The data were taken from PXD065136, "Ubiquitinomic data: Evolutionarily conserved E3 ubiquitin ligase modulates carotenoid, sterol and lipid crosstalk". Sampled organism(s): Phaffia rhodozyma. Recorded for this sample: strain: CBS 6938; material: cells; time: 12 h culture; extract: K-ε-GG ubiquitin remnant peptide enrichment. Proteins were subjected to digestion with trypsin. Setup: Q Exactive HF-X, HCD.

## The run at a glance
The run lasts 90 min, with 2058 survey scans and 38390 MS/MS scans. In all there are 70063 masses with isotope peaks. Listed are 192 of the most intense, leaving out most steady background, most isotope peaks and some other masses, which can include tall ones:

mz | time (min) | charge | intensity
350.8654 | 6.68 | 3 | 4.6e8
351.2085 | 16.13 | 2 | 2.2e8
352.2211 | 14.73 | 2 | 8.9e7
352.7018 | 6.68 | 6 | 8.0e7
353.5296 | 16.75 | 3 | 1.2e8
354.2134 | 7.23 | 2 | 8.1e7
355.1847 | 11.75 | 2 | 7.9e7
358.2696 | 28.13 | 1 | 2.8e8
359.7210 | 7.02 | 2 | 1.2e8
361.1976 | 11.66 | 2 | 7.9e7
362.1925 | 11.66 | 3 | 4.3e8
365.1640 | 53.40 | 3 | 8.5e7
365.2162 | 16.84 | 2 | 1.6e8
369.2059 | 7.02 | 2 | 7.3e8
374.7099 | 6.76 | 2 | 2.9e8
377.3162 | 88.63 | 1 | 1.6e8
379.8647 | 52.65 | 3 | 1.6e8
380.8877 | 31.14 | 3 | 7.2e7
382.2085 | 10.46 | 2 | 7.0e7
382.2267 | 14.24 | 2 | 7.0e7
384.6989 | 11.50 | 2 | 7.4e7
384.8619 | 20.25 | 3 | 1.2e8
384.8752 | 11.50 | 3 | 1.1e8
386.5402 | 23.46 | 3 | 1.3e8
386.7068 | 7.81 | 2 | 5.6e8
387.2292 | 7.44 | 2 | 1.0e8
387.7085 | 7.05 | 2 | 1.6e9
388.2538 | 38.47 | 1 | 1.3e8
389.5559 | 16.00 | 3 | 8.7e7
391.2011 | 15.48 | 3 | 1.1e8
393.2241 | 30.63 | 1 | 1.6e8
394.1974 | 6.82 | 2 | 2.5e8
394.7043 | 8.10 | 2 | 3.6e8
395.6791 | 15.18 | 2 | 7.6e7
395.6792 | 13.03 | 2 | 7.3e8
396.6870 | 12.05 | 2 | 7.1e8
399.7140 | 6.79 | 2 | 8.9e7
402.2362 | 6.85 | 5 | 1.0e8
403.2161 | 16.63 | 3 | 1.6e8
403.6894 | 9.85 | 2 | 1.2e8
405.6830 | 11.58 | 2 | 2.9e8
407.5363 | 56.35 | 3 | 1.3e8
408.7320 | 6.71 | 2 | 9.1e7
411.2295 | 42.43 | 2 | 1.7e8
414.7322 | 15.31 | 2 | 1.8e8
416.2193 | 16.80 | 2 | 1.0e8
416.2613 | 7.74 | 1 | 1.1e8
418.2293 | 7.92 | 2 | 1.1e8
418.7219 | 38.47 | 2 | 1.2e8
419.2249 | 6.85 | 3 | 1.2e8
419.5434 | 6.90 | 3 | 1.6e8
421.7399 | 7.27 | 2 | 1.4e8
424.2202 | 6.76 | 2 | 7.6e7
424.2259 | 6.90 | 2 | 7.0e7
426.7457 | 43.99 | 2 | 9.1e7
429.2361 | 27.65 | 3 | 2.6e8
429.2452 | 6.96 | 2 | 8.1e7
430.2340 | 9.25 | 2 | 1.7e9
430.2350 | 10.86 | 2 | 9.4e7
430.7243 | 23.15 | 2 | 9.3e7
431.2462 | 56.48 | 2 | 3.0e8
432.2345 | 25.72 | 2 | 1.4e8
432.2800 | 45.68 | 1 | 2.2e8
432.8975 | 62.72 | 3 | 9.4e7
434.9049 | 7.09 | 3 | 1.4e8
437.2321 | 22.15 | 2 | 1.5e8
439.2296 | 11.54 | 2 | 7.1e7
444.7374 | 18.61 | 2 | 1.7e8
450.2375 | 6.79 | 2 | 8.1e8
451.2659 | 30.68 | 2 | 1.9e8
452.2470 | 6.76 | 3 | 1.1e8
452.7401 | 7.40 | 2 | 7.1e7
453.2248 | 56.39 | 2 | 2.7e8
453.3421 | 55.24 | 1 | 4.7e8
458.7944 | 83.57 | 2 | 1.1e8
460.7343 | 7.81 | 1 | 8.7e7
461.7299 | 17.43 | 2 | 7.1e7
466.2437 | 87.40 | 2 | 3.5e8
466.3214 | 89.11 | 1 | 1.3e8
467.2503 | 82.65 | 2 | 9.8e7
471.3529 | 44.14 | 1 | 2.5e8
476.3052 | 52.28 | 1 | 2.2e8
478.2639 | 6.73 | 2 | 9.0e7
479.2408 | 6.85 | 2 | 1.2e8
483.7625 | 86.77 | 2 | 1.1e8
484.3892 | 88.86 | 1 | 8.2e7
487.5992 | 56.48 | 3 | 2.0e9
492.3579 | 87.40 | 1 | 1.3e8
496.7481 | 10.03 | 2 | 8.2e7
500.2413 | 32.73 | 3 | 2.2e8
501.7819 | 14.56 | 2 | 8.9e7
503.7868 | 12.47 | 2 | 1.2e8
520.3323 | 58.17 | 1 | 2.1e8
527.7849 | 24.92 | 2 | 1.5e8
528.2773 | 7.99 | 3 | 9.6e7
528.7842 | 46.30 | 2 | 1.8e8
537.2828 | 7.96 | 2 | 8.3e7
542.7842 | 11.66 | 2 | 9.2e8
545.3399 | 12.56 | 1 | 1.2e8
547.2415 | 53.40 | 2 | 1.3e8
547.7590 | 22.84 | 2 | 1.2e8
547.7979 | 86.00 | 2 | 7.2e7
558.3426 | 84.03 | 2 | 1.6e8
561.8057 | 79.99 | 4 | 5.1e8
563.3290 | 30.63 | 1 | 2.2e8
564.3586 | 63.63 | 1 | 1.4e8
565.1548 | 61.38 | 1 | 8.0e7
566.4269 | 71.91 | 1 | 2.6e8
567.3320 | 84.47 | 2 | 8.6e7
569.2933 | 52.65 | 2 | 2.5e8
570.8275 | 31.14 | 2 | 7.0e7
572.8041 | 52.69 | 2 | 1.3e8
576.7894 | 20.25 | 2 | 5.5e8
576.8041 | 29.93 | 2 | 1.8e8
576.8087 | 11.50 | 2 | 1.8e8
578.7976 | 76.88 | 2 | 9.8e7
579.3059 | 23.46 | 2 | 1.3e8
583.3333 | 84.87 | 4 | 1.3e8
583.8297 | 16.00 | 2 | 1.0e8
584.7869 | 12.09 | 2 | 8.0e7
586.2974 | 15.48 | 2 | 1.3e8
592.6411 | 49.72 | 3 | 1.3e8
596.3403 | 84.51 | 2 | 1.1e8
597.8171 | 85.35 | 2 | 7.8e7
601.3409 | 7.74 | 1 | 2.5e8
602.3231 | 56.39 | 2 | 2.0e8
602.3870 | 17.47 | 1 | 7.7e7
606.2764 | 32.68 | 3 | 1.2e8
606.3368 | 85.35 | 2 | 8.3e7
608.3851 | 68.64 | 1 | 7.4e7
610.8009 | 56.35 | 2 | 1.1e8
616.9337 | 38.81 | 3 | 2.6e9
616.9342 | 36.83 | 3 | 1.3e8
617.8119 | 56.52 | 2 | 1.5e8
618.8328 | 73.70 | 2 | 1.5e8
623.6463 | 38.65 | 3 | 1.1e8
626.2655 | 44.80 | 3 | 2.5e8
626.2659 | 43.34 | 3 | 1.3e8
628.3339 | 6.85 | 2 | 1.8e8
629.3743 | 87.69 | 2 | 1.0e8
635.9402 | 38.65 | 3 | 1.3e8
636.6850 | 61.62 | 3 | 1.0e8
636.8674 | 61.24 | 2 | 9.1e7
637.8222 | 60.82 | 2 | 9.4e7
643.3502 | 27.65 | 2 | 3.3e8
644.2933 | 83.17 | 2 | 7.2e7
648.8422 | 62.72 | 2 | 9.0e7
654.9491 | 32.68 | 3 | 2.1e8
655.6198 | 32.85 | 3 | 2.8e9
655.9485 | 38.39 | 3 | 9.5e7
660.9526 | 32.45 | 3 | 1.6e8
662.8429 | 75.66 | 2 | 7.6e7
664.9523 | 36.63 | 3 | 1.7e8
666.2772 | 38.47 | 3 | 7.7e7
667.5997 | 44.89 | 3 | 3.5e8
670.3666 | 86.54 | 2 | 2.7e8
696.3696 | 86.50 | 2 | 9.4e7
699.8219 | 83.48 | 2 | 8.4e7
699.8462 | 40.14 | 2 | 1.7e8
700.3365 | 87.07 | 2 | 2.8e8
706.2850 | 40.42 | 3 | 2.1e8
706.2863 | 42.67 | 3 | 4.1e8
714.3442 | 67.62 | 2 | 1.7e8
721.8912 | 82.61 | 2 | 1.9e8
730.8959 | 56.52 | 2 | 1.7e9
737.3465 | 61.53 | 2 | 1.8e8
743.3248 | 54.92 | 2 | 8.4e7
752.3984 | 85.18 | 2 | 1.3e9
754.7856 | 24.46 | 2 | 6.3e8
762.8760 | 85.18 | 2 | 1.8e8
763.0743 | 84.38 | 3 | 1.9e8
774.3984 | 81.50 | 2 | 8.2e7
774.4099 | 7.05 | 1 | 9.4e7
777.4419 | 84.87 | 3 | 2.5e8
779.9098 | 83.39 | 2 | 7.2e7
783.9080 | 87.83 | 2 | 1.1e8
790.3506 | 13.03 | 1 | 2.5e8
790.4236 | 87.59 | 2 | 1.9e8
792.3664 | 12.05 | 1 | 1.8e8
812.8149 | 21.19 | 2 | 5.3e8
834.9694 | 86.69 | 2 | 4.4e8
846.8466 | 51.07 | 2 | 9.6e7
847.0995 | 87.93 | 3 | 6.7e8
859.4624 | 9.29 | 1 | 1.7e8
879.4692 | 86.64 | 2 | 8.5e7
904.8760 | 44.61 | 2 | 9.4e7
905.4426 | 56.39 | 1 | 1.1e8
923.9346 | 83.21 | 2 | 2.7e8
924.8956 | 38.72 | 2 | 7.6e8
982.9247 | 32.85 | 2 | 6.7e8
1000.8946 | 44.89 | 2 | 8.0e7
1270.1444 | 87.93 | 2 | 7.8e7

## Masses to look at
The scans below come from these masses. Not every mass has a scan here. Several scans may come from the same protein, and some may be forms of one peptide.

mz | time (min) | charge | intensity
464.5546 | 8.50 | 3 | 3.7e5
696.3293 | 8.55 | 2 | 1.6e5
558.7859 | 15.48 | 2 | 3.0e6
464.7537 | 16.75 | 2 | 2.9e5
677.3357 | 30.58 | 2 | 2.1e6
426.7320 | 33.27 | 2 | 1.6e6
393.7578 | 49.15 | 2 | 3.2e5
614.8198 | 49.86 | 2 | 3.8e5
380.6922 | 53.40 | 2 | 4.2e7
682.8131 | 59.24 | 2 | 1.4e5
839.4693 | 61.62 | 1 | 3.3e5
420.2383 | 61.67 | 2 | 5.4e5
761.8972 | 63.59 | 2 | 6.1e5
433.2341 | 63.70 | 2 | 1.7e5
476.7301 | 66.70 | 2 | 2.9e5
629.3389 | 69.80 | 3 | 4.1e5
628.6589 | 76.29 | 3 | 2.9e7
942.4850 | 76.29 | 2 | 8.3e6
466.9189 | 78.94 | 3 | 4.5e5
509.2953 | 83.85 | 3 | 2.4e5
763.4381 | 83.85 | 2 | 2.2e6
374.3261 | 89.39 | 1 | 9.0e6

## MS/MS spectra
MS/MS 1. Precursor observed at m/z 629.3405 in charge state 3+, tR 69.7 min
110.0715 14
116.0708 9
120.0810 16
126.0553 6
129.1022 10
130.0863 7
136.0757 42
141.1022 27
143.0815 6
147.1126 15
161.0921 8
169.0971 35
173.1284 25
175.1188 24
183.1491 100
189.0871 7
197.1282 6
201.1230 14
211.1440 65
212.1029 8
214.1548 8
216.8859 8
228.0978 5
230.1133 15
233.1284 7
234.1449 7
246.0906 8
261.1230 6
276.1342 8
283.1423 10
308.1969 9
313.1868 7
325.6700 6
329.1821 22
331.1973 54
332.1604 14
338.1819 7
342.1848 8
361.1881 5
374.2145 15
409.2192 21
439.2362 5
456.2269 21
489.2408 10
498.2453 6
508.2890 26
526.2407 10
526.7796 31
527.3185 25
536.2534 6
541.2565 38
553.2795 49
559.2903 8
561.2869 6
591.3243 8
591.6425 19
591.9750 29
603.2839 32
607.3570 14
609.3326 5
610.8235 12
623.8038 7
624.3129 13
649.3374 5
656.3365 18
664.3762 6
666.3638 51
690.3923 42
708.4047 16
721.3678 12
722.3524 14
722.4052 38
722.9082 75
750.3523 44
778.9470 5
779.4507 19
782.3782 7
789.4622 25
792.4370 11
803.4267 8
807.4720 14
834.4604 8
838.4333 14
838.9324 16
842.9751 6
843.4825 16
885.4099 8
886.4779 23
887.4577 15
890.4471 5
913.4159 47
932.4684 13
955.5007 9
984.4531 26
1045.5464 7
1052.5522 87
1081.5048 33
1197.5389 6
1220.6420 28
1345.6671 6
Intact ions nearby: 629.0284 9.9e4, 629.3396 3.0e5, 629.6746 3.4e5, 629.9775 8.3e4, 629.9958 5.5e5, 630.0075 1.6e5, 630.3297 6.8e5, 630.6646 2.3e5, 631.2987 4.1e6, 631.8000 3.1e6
Sequences that fit: {"LPPIMNPAPYAGHPVPSK": "confident"}
Fragment ions: y1 (147.11); y2 (234.14); y3 (331.20); y5 (527.32); y6 (664.38); y8 (792.44); y9 (955.50); y10 (1052.55); y10++ (526.78); y12 (1220.64); y12++ (610.82); y16++ (838.43); y16+++ (559.29); y17+++ (591.64); b2 (211.14); b3 (308.20); b6 (666.36); b8 (834.46); y1-H2O (129.10); y1-NH3 (130.09); y3-H2O (313.19); b6-NH3 (649.34); a2 (183.15); int(NPA) (283.14); int(APY) (332.16); int(PIM) (342.18); int(PPIM) (439.24); int(PIMN) (456.23); int(PYAGH) (526.24); int(PPIMN) (553.28); int(PIMNPA) (624.31); Imm-H (110.07); Imm-Y (136.08); y17+++ M+1 (591.98); y16++ M+1 (838.93)

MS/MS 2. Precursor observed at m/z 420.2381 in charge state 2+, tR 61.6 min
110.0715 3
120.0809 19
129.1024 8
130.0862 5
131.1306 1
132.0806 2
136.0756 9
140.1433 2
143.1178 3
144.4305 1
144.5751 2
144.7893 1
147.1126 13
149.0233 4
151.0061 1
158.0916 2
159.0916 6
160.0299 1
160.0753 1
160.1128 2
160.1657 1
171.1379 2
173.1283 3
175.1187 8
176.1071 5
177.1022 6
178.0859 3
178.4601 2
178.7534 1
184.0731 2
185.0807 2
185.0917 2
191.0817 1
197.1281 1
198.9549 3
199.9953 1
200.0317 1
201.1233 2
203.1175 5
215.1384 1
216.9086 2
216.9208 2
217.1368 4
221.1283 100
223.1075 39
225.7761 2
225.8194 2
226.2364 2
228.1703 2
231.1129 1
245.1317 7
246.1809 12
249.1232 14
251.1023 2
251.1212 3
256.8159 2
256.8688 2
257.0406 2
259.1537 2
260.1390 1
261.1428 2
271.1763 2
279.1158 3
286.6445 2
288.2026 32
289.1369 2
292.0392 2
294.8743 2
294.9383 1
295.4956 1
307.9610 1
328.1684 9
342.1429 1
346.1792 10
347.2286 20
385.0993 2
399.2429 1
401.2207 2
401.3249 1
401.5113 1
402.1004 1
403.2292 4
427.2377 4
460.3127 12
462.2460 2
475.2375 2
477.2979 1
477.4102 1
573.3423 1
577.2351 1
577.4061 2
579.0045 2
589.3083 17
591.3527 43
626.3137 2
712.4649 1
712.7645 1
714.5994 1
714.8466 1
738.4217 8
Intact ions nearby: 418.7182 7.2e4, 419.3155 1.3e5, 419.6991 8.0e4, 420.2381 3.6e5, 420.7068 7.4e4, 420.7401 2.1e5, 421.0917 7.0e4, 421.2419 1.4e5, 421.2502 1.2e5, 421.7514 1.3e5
Sequences that fit: {"TFMITVK": "confident"}
Fragment ions: y1 (147.11); y2 (246.18); y3 (347.23); y4 (460.31); y5 (591.35); y6 (738.42); b2 (249.12); y1-H2O (129.10); y1-NH3 (130.09); y2-H2O (228.17); y5-H2O (573.34); b2-H2O (231.11); b4-H2O (475.24); a2 (221.13); int(TV-CO) (173.13); int(IT-H2O) (197.13); int(TV) (201.12); int(IT) (215.14); int(MI-CO) (217.14); int(MI) (245.13); int(FM-CO) (251.12); int(FM) (279.12); int(MIT-H2O) (328.17); int(MIT) (346.18); Imm-F (120.08)

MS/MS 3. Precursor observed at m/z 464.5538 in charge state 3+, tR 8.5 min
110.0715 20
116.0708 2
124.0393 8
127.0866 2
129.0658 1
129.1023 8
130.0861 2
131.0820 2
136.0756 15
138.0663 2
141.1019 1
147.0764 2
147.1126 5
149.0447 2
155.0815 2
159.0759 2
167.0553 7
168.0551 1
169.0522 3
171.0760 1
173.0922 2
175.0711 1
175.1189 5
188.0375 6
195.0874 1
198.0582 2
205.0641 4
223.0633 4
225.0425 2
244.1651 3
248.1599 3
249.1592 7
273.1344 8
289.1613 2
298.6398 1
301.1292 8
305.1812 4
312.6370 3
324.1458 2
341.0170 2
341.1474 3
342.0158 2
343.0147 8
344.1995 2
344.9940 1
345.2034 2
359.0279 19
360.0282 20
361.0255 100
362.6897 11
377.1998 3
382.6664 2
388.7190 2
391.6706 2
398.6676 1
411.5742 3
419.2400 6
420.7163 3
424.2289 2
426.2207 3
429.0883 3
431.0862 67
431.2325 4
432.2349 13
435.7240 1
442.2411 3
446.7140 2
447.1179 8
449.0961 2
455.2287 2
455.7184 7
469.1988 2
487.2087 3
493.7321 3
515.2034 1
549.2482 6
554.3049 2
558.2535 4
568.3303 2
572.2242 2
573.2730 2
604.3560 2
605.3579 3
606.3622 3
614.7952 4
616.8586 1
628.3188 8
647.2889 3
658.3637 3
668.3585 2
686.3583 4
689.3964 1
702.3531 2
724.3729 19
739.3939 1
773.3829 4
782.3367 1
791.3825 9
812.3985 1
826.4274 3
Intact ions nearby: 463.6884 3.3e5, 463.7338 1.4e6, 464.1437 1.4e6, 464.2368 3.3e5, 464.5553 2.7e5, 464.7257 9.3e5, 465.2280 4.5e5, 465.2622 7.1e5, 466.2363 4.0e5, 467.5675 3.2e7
Sequences that fit: {"YLEC[+57.0215]SAK[+114.0429]HNR": "probable"}
Fragment ions: y1 (175.12); y2 (289.16); y3 (426.22); y4 (668.36); y5 (739.39); y6 (826.43); y7++ (493.73); y8++ (558.25); y9++ (614.80); y8-H2O++ (549.25); a2 (249.16); Imm-H (110.07); Imm-Y (136.08)
Likely also present: HYWHGTK (2+, m/z 464.73): y1 (147.11); y2 (248.16); b2 (301.13); y3 (305.18); y4 (442.24); b3 (487.21); y5 (628.32); b6 (782.34); y6 (791.38)

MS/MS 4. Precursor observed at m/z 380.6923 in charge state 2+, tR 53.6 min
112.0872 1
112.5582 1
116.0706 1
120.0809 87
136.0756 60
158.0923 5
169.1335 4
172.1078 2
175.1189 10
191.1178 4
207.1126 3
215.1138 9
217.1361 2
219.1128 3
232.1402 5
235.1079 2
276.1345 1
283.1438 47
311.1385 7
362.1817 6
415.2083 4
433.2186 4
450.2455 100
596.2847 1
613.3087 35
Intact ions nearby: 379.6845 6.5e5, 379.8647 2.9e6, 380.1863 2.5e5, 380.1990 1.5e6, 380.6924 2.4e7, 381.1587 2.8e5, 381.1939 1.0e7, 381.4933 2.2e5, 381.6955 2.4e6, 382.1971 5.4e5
Sequences that fit: none found

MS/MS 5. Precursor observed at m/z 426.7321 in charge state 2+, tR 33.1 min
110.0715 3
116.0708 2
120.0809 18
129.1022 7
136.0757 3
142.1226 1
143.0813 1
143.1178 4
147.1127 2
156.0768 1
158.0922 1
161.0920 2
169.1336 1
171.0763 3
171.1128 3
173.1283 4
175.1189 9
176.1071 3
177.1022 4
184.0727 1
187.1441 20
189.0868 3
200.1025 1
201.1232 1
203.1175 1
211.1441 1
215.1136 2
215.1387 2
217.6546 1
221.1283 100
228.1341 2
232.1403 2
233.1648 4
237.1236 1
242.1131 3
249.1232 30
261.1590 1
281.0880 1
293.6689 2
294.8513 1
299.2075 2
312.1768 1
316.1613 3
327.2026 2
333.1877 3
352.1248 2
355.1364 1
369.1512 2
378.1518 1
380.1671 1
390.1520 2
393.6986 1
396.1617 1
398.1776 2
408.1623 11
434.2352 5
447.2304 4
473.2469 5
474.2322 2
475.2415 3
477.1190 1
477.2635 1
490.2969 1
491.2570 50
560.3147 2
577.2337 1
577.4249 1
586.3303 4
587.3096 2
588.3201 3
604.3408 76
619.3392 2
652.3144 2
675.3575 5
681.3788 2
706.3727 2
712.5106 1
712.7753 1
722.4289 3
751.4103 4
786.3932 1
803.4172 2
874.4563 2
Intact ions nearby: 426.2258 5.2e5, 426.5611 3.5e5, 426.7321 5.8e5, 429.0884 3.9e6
Sequences that fit: {"TFLGTTGR": "confident"}
Fragment ions: y1 (175.12); y2 (232.14); y3 (333.19); y4 (434.24); y5 (491.26); y6 (604.34); y7 (751.41); b2 (249.12); y1-NH3 (158.09); y2-NH3 (215.11); y3-NH3 (316.16); y5-H2O (473.25); y5-NH3 (474.23); y5-H2O++ (237.12); y6-H2O (586.33); y6-NH3 (587.31); y6-H2O++ (293.67); a2 (221.13); int(LG-CO) (143.12); int(LG) (171.11); int(FL-CO) (233.16); int(FL) (261.16); Imm-F (120.08)

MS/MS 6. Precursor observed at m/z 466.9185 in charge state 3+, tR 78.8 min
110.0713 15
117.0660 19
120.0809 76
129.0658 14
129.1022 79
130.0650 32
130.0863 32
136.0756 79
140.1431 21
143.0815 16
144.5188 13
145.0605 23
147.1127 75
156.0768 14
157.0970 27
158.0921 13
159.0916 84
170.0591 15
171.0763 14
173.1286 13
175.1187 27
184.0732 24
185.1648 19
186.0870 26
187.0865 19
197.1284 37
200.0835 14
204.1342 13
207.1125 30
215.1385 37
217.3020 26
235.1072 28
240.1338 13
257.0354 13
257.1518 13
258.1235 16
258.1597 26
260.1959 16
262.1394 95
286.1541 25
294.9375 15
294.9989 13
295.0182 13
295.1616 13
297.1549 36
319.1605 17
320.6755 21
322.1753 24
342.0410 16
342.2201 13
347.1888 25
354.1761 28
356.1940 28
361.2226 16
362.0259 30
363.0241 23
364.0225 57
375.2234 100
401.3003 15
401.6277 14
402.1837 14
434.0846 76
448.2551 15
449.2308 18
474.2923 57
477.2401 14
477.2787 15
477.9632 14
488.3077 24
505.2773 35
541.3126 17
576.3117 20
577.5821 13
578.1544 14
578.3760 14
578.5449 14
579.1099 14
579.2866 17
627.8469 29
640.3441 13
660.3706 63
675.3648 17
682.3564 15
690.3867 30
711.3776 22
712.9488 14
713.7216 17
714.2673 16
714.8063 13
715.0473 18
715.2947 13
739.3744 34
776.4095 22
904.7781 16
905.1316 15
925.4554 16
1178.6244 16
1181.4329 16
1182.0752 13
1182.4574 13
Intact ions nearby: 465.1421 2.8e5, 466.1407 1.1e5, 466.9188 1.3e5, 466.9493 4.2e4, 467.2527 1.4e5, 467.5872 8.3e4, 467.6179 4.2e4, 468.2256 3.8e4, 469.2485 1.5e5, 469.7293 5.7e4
Sequences that fit: no peptide assigned

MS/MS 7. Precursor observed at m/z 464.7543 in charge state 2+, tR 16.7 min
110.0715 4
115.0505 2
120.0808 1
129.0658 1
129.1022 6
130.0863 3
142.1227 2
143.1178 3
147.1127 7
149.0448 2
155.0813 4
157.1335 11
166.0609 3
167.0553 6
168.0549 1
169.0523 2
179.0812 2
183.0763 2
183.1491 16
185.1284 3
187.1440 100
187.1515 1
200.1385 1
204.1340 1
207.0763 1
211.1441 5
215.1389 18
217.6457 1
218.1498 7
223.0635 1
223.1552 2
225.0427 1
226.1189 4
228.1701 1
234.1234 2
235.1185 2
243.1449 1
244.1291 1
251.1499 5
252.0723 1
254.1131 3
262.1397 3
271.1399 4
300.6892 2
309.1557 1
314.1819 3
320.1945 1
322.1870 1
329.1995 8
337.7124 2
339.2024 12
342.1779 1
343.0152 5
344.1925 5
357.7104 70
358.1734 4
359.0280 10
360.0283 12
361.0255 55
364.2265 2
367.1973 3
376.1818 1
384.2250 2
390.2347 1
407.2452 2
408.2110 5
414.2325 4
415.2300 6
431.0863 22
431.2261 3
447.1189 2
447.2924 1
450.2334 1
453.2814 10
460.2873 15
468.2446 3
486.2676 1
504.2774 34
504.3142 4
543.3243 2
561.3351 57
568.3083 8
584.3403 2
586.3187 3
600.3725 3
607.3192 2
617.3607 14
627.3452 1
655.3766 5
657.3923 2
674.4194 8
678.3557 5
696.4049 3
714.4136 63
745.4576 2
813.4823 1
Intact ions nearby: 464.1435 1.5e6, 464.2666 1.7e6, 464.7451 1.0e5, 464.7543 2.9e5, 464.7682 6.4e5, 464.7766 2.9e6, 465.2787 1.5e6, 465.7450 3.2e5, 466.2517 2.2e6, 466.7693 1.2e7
Sequences that fit: {"LHAFANAGK": "probable"}
Fragment ions: y1 (147.11); y2 (204.13); y6 (607.32); y7 (678.36); y8++ (408.21); b2 (251.15); b3 (322.19); y1-H2O (129.10); y1-NH3 (130.09); a2 (223.16); Imm-H (110.07); Imm-F (120.08)

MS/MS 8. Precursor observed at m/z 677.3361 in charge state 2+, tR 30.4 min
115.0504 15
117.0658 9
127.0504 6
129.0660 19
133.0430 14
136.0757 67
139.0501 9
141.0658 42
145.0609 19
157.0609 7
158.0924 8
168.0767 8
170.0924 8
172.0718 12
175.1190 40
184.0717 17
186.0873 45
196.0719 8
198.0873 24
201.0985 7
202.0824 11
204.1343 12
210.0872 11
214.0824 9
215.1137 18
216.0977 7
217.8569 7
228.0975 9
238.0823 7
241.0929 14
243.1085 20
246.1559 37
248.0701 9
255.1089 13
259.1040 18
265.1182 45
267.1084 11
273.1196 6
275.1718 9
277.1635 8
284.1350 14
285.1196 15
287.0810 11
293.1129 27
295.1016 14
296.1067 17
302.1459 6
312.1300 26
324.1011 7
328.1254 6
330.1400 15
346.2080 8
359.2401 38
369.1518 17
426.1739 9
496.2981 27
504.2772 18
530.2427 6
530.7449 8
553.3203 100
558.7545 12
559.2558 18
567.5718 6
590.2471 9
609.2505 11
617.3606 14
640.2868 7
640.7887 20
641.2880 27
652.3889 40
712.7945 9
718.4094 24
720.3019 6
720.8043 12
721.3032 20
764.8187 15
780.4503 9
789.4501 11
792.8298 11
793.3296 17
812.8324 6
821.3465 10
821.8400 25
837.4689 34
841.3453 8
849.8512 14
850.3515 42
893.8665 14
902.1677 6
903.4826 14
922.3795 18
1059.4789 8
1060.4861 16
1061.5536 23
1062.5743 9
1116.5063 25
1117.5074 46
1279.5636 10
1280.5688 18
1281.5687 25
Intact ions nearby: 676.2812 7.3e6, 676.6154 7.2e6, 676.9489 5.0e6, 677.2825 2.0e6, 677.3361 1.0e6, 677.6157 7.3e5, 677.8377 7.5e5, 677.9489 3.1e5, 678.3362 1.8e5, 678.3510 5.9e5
Sequences that fit: {"YEGTNATLGTAAGK": "confident"}
Fragment ions: y2 (204.13); y3 (275.17); y4 (346.21); y6 (504.28); y7 (617.36); y8 (718.41); y9 (789.45); y10 (903.48); y12 (1061.55); b2 (293.11); a2 (265.12); Imm-Y (136.08)

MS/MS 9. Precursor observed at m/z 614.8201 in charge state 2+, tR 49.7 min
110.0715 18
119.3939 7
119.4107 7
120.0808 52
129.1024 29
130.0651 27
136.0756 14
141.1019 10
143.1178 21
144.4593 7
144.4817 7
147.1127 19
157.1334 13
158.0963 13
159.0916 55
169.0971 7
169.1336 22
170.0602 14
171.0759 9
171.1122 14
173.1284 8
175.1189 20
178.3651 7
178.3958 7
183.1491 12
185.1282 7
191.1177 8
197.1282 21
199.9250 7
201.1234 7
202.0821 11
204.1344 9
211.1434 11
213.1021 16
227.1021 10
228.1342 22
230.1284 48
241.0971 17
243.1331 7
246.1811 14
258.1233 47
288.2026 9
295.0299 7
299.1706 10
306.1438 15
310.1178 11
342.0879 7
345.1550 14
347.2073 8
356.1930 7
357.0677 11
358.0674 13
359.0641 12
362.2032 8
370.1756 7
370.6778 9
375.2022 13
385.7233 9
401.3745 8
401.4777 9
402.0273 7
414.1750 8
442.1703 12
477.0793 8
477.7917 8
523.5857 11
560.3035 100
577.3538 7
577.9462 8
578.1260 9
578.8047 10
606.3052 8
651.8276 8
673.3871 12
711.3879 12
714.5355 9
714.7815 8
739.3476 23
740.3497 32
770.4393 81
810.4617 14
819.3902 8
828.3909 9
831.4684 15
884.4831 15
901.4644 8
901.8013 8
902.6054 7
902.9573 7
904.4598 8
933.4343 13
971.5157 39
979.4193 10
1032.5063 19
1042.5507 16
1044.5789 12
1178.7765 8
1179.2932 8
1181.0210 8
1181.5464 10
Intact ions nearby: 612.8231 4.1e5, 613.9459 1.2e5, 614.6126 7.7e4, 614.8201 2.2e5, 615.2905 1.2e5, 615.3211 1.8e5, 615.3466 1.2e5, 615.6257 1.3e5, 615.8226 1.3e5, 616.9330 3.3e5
Sequences that fit: {"WASNPLPTSAGK": "confident"}
Fragment ions: y1 (147.11); y2 (204.13); y4 (362.20); y6 (560.30); y7 (673.39); y8 (770.44); y8++ (385.72); y9 (884.48); y10 (971.52); y11 (1042.55); b2 (258.12); b3 (345.16); y1-H2O (129.10); b4-NH3 (442.17); a2 (230.13); prec-NH3++ (606.31); Imm-W (159.09)

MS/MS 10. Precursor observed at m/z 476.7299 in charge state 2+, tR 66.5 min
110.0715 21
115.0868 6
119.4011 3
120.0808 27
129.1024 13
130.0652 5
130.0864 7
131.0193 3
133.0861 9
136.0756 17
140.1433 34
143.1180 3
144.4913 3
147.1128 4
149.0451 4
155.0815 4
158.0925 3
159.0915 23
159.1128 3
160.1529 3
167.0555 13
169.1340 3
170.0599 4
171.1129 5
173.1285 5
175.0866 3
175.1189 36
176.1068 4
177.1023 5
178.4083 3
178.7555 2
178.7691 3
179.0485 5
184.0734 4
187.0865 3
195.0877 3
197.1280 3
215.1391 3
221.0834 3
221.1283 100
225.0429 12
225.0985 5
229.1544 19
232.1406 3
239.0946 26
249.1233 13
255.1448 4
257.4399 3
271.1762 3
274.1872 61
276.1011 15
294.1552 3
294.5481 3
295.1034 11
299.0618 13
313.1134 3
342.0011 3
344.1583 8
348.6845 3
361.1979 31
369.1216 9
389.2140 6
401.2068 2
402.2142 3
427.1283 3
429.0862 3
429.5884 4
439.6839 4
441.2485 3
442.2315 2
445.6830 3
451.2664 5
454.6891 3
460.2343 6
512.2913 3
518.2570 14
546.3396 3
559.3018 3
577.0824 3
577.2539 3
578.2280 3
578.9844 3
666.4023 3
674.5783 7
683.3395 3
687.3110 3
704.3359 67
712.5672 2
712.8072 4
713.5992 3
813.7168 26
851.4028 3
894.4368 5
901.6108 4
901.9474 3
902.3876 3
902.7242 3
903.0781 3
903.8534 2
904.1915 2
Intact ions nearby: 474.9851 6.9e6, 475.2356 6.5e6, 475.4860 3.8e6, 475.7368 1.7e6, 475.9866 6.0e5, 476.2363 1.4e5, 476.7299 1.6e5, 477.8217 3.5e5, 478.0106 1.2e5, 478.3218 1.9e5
Sequences that fit: {"TFWEDVR": "confident"}
Fragment ions: y1 (175.12); y2 (274.19); y3 (389.21); y4 (518.26); y5 (704.34); y6 (851.40); b2 (249.12); y1-NH3 (158.09); y5-NH3 (687.31); y5-NH3++ (344.16); a2 (221.13); int(FWED) (578.23); Imm-F (120.08); Imm-W (159.09)

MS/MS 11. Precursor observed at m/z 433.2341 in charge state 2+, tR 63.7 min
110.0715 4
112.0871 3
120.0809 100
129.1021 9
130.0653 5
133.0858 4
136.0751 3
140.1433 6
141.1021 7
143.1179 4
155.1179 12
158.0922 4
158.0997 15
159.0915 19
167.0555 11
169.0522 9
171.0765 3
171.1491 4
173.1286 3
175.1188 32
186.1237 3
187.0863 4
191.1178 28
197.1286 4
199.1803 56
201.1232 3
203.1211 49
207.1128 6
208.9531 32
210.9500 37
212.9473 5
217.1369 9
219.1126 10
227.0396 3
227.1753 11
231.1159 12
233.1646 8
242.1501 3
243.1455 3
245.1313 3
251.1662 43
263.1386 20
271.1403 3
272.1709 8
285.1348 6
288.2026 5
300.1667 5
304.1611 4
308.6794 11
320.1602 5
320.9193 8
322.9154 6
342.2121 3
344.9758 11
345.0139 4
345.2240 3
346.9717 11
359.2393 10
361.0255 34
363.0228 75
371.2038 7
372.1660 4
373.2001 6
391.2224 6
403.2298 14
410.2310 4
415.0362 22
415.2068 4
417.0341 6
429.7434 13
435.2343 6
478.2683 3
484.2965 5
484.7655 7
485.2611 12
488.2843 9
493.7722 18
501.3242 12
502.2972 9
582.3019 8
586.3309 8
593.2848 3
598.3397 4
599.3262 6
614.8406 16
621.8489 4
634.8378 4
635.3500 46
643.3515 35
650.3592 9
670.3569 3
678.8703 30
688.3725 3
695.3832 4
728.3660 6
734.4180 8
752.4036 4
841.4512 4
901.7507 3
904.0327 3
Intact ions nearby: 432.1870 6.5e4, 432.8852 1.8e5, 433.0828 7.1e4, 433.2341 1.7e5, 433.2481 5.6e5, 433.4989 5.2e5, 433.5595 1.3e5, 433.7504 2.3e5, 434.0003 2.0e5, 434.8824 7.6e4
Sequences that fit: {"MVFEALR": "confident"}
Fragment ions: y1 (175.12); y2 (288.20); y3 (359.24); y4 (488.28); y5 (635.35); y6 (734.42); b2 (231.12); y1-NH3 (158.09); y3-NH3 (342.21); a2 (203.12); Imm-R-NH3 (112.09); Imm-F (120.08)

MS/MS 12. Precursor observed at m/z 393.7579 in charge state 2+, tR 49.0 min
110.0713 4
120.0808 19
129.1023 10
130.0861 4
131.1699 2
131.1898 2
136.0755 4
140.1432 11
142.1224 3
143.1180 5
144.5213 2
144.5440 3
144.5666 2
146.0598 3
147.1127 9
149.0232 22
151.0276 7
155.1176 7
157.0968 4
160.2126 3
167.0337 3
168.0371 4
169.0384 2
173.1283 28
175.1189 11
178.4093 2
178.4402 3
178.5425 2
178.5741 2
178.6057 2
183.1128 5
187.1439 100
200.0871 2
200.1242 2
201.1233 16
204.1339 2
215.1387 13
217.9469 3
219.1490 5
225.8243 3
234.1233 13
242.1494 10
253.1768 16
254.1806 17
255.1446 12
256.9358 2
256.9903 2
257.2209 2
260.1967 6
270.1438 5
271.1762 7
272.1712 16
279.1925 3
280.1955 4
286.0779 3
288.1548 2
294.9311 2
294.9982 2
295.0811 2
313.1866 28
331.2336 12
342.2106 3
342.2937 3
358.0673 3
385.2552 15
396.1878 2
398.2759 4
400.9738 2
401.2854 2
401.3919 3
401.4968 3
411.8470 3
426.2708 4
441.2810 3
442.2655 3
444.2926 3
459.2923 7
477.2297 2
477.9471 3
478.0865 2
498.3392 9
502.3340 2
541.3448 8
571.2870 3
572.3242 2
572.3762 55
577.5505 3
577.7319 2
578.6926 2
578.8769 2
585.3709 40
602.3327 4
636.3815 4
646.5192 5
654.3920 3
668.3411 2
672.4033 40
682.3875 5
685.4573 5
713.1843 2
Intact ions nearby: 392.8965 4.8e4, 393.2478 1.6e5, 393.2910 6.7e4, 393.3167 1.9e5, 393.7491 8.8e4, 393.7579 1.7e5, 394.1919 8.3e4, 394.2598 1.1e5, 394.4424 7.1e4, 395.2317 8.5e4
Sequences that fit: {"TILQAIK": "confident"}
Fragment ions: y1 (147.11); y2 (260.20); y3 (331.23); y4 (459.29); y5 (572.38); y6 (685.46); b2 (215.14); y1-H2O (129.10); y1-NH3 (130.09); y4-H2O (441.28); y4-NH3 (442.27); a2 (187.14); int(LQA) (313.19); int(ILQA) (426.27)

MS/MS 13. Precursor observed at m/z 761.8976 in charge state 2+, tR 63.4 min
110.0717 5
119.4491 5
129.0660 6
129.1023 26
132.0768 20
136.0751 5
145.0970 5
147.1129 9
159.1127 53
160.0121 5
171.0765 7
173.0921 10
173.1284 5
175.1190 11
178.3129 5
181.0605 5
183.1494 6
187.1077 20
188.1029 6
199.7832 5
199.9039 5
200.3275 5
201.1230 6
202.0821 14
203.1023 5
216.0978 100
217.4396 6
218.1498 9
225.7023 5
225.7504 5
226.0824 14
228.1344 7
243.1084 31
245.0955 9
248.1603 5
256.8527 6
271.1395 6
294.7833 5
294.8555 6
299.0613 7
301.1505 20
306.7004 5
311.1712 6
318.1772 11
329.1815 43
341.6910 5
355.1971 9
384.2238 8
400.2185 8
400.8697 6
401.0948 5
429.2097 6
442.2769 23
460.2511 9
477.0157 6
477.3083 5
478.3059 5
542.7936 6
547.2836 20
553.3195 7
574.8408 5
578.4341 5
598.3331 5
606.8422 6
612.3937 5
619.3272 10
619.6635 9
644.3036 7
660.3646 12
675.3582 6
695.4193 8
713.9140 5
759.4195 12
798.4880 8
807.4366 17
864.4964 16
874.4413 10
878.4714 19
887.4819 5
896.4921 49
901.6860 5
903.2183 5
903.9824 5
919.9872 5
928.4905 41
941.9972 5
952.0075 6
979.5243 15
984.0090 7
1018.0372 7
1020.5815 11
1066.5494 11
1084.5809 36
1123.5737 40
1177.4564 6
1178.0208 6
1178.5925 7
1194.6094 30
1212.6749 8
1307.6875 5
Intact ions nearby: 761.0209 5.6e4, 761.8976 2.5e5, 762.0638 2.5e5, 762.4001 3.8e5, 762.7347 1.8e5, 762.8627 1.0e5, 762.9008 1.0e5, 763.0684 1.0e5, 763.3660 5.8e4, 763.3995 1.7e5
Sequences that fit: {"TNLAGSTAFLSNQAK": "confident"}
Fragment ions: y1 (147.11); y2 (218.15); y4 (460.25); y5 (547.28); y6 (660.36); y7 (807.44); y8 (878.47); y9 (979.52); y10 (1066.55); y11 (1123.57); y12 (1194.61); y13 (1307.69); b2 (216.10); b3 (329.18); b4 (400.22); y1-H2O (129.10); y2-NH3 (201.12); b3-H2O (311.17); a2 (188.10)
Likely also present: SVNQPM[+15.9949]QTGIKPIDAM[+15.9949]VPIGR (3+, m/z 762.07): y1 (175.12); b2 (187.11); b3 (301.15); b4 (429.21); y4 (442.28); y7 (759.42); y8 (874.44); y10 (1084.58); y11 (1212.67)

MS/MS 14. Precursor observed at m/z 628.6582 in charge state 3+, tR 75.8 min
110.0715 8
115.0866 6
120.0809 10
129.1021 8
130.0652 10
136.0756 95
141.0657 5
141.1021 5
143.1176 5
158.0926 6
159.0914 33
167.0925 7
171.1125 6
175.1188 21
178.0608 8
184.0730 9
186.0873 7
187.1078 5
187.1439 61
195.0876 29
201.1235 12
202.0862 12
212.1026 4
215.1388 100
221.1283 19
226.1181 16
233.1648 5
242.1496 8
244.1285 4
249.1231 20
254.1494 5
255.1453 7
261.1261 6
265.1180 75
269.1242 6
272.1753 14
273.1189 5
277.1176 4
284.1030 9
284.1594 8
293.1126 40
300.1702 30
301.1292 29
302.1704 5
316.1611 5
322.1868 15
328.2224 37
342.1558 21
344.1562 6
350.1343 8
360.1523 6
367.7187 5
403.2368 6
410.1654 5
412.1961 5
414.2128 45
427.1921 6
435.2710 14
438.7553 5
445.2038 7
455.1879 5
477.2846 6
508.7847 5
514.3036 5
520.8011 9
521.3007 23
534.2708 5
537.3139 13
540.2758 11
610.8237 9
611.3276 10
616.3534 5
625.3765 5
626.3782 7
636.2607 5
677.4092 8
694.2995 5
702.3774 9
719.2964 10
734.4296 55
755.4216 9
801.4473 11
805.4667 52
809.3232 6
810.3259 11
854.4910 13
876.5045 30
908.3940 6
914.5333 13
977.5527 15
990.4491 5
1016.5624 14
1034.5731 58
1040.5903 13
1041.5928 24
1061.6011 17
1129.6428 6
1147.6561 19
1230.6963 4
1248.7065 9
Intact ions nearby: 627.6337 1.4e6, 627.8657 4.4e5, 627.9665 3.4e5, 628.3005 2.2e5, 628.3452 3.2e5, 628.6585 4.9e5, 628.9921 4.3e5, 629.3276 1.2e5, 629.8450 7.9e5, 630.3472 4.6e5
Against scan 8, the neutral mass is about 530.30 Da heavier. Recurring here: that scan's b2. Shifted by that mass: that scan's y2 to 734.43 (y5 here), y3 to 805.47 (y6 here), y4 to 876.50 (y7 here), y6 to 1034.57 (y9 here), y7 to 1147.66 (y10 here).
Sequences that fit: {"YEGTNATLGTAAGK[+114.0429]LFR": "confident"}
Fragment ions: y1 (175.12); y2 (322.19); y3 (435.27); y4 (677.41); y5 (734.43); y5++ (367.72); y6 (805.47); y6++ (403.24); y7 (876.50); y7++ (438.76); y8 (977.55); y9 (1034.57); y10 (1147.66); y11 (1248.71); b2 (293.11); b3 (350.13); b6 (636.26); y1-NH3 (158.09); y9-H2O (1016.56); y9-H2O++ (508.78); y10-H2O (1129.64); y11-H2O (1230.70); b7-H2O (719.30); b10-H2O (990.45); a2 (265.12); int(TAA-H2O) (226.12); int(TAA) (244.13); int(GTN) (273.12); int(GTNA) (344.16); Imm-F (120.08); Imm-Y (136.08)

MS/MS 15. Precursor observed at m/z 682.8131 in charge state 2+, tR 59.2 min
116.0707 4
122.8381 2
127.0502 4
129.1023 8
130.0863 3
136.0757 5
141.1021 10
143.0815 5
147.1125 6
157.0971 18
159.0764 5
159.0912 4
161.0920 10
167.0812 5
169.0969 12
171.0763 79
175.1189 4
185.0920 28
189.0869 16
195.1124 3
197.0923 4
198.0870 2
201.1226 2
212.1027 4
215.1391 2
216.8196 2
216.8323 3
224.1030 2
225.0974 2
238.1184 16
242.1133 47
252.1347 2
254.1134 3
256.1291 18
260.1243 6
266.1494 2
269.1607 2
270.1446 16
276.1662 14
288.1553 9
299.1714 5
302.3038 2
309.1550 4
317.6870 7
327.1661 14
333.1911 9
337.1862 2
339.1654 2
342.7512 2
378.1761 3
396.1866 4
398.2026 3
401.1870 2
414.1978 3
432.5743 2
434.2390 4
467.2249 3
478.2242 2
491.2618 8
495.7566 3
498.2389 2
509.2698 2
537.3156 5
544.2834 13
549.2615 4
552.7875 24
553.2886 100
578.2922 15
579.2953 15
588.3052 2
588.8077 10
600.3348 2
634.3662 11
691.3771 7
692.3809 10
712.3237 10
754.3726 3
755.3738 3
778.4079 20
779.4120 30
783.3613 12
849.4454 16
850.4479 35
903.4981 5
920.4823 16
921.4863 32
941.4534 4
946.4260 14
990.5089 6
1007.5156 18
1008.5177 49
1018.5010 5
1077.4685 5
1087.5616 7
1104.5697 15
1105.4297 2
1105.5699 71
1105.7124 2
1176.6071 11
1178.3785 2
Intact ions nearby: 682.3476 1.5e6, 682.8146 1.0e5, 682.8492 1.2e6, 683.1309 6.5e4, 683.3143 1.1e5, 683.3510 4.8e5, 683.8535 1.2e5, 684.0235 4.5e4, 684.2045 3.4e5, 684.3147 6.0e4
Sequences that fit: {"SSLMYAYASDTR": "probable"}
Fragment ions: y1 (175.12); y2 (276.17); y4 (478.22); y5 (549.26); y6 (712.32); y7 (783.36); y8 (946.43); y9 (1077.47); b3 (288.16); b3-H2O (270.14); b4-H2O (401.19); Imm-Y (136.08)
Likely also present: TSAPSAASLSGTWK (2+, m/z 682.35): y1 (147.11); b2 (189.09); b3 (260.12); y2 (333.19); y3 (434.24); y4 (491.26); y5 (578.29); y6 (691.38); y7 (778.41); y8 (849.45); y9 (920.48); y10 (1007.52); y11 (1104.57)

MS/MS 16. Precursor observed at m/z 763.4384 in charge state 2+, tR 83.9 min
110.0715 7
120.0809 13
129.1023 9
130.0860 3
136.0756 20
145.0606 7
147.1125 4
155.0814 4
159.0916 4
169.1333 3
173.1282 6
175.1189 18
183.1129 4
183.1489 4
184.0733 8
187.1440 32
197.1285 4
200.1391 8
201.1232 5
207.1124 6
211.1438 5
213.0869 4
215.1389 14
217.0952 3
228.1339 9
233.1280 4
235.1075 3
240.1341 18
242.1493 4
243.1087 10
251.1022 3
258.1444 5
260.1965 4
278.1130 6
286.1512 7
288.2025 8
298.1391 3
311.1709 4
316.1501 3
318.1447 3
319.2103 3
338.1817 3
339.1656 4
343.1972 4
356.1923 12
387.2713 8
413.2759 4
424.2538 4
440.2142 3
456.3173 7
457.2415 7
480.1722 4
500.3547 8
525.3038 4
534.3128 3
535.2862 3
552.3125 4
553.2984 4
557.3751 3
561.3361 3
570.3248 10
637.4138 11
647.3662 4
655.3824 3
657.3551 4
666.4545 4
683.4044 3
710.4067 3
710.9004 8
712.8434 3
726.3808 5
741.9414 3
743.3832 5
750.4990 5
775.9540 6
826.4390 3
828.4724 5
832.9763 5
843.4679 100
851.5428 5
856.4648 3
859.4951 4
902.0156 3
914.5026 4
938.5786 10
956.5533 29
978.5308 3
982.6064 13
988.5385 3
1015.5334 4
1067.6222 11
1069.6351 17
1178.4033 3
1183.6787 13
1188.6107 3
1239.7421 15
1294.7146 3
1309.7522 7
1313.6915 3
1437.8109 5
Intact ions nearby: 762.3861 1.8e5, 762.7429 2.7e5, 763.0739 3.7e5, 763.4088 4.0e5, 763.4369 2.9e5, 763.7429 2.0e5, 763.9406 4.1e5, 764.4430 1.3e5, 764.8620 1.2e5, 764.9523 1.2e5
Sequences that fit: {"TLQNLLPNASLSVR": "confident"}
Fragment ions: y1 (175.12); y5 (561.34); y8 (843.47); y9 (956.55); y10 (1069.64); y11 (1183.68); b2 (215.14); b3 (343.20); b4 (457.24); b5 (570.32); b6 (683.40); y8-NH3 (826.44); y12-NH3 (1294.71); y12-H2O++ (647.37); b2-H2O (197.13); b4-NH3 (440.21); b5-H2O (552.31); b5-NH3 (553.30); a2 (187.14); int(LQN) (356.19)

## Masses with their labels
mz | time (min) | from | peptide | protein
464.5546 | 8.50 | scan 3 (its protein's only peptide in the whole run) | YLEC[+57.0215]SAK[+114.0429]HNR | GTP-binding protein RHO3 (A0A0F7SI86) (rests on one peptide)
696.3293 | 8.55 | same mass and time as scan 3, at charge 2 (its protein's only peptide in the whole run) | YLEC[+57.0215]SAK[+114.0429]HNR | GTP-binding protein RHO3 (A0A0F7SI86) (rests on one peptide)
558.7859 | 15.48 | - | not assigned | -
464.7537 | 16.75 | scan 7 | LHAFANAGK | Predicted cell surface protein homologous to bacterial outer membrane proteins (A0A0F7SNX7)
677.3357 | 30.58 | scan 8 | YEGTNATLGTAAGK | 60s ribosomal protein l30 (A0A0F7SJ26)
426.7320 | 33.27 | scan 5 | TFLGTTGR | Predicted cell surface protein homologous to bacterial outer membrane proteins (A0A0F7SNX7)
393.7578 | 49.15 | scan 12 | TILQAIK | Glycoside hydrolase (A0A0F7SHS2)
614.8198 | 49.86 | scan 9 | WASNPLPTSAGK | Uncharacterized protein (A0A0F7SSZ4)
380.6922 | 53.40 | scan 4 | not assigned | -
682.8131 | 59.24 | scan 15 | SSLMYAYASDTR | Predicted cell surface protein homologous to bacterial outer membrane proteins (A0A0F7SNX7)
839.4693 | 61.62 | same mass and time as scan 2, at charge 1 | TFMITVK | Glycoside hydrolase (A0A0F7SHS2)
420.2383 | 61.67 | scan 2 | TFMITVK | Glycoside hydrolase (A0A0F7SHS2)
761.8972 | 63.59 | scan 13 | TNLAGSTAFLSNQAK | Glycoside hydrolase (A0A0F7SHS2)
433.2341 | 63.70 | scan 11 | MVFEALR | Uncharacterized protein (A0A0F7SSZ4)
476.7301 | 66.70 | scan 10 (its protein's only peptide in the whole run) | TFWEDVR | Phospholipid-transporting ATPase (A0A0F7SH74) (rests on one peptide)
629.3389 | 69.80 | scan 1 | LPPIMNPAPYAGHPVPSK | Uncharacterized protein (A0A0F7SSZ4)
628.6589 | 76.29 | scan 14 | YEGTNATLGTAAGK[+114.0429]LFR | 60s ribosomal protein l30 (A0A0F7SJ26)
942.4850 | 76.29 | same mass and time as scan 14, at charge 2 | YEGTNATLGTAAGK[+114.0429]LFR | 60s ribosomal protein l30 (A0A0F7SJ26)
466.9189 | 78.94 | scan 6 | not assigned | -
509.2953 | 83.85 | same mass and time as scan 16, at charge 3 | TLQNLLPNASLSVR | Predicted cell surface protein homologous to bacterial outer membrane proteins (A0A0F7SNX7)
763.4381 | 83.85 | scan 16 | TLQNLLPNASLSVR | Predicted cell surface protein homologous to bacterial outer membrane proteins (A0A0F7SNX7)
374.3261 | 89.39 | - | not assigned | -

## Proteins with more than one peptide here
- Scans 1, 9 and 11: 3 peptides of Uncharacterized protein (A0A0F7SSZ4, Phaffia rhodozyma). These scans cover residues 13-19, 64-81 and 196-207 of its 345 residues.
- Scans 2, 12 and 13: 3 peptides of Glycoside hydrolase (A0A0F7SHS2, Phaffia rhodozyma). These scans cover residues 477-483, 779-793 and 844-850 of its 895 residues.
- Scans 5, 7, 15 and 16: 4 peptides of Predicted cell surface protein homologous to bacterial outer membrane proteins (A0A0F7SNX7, Phaffia rhodozyma). These scans cover residues 284-297, 308-319, 322-329 and 441-449 of its 515 residues.
- Scans 8 and 14: 2 peptides of 60s ribosomal protein l30 (A0A0F7SJ26, Phaffia rhodozyma). These scans cover residues 82-98 of its 121 residues.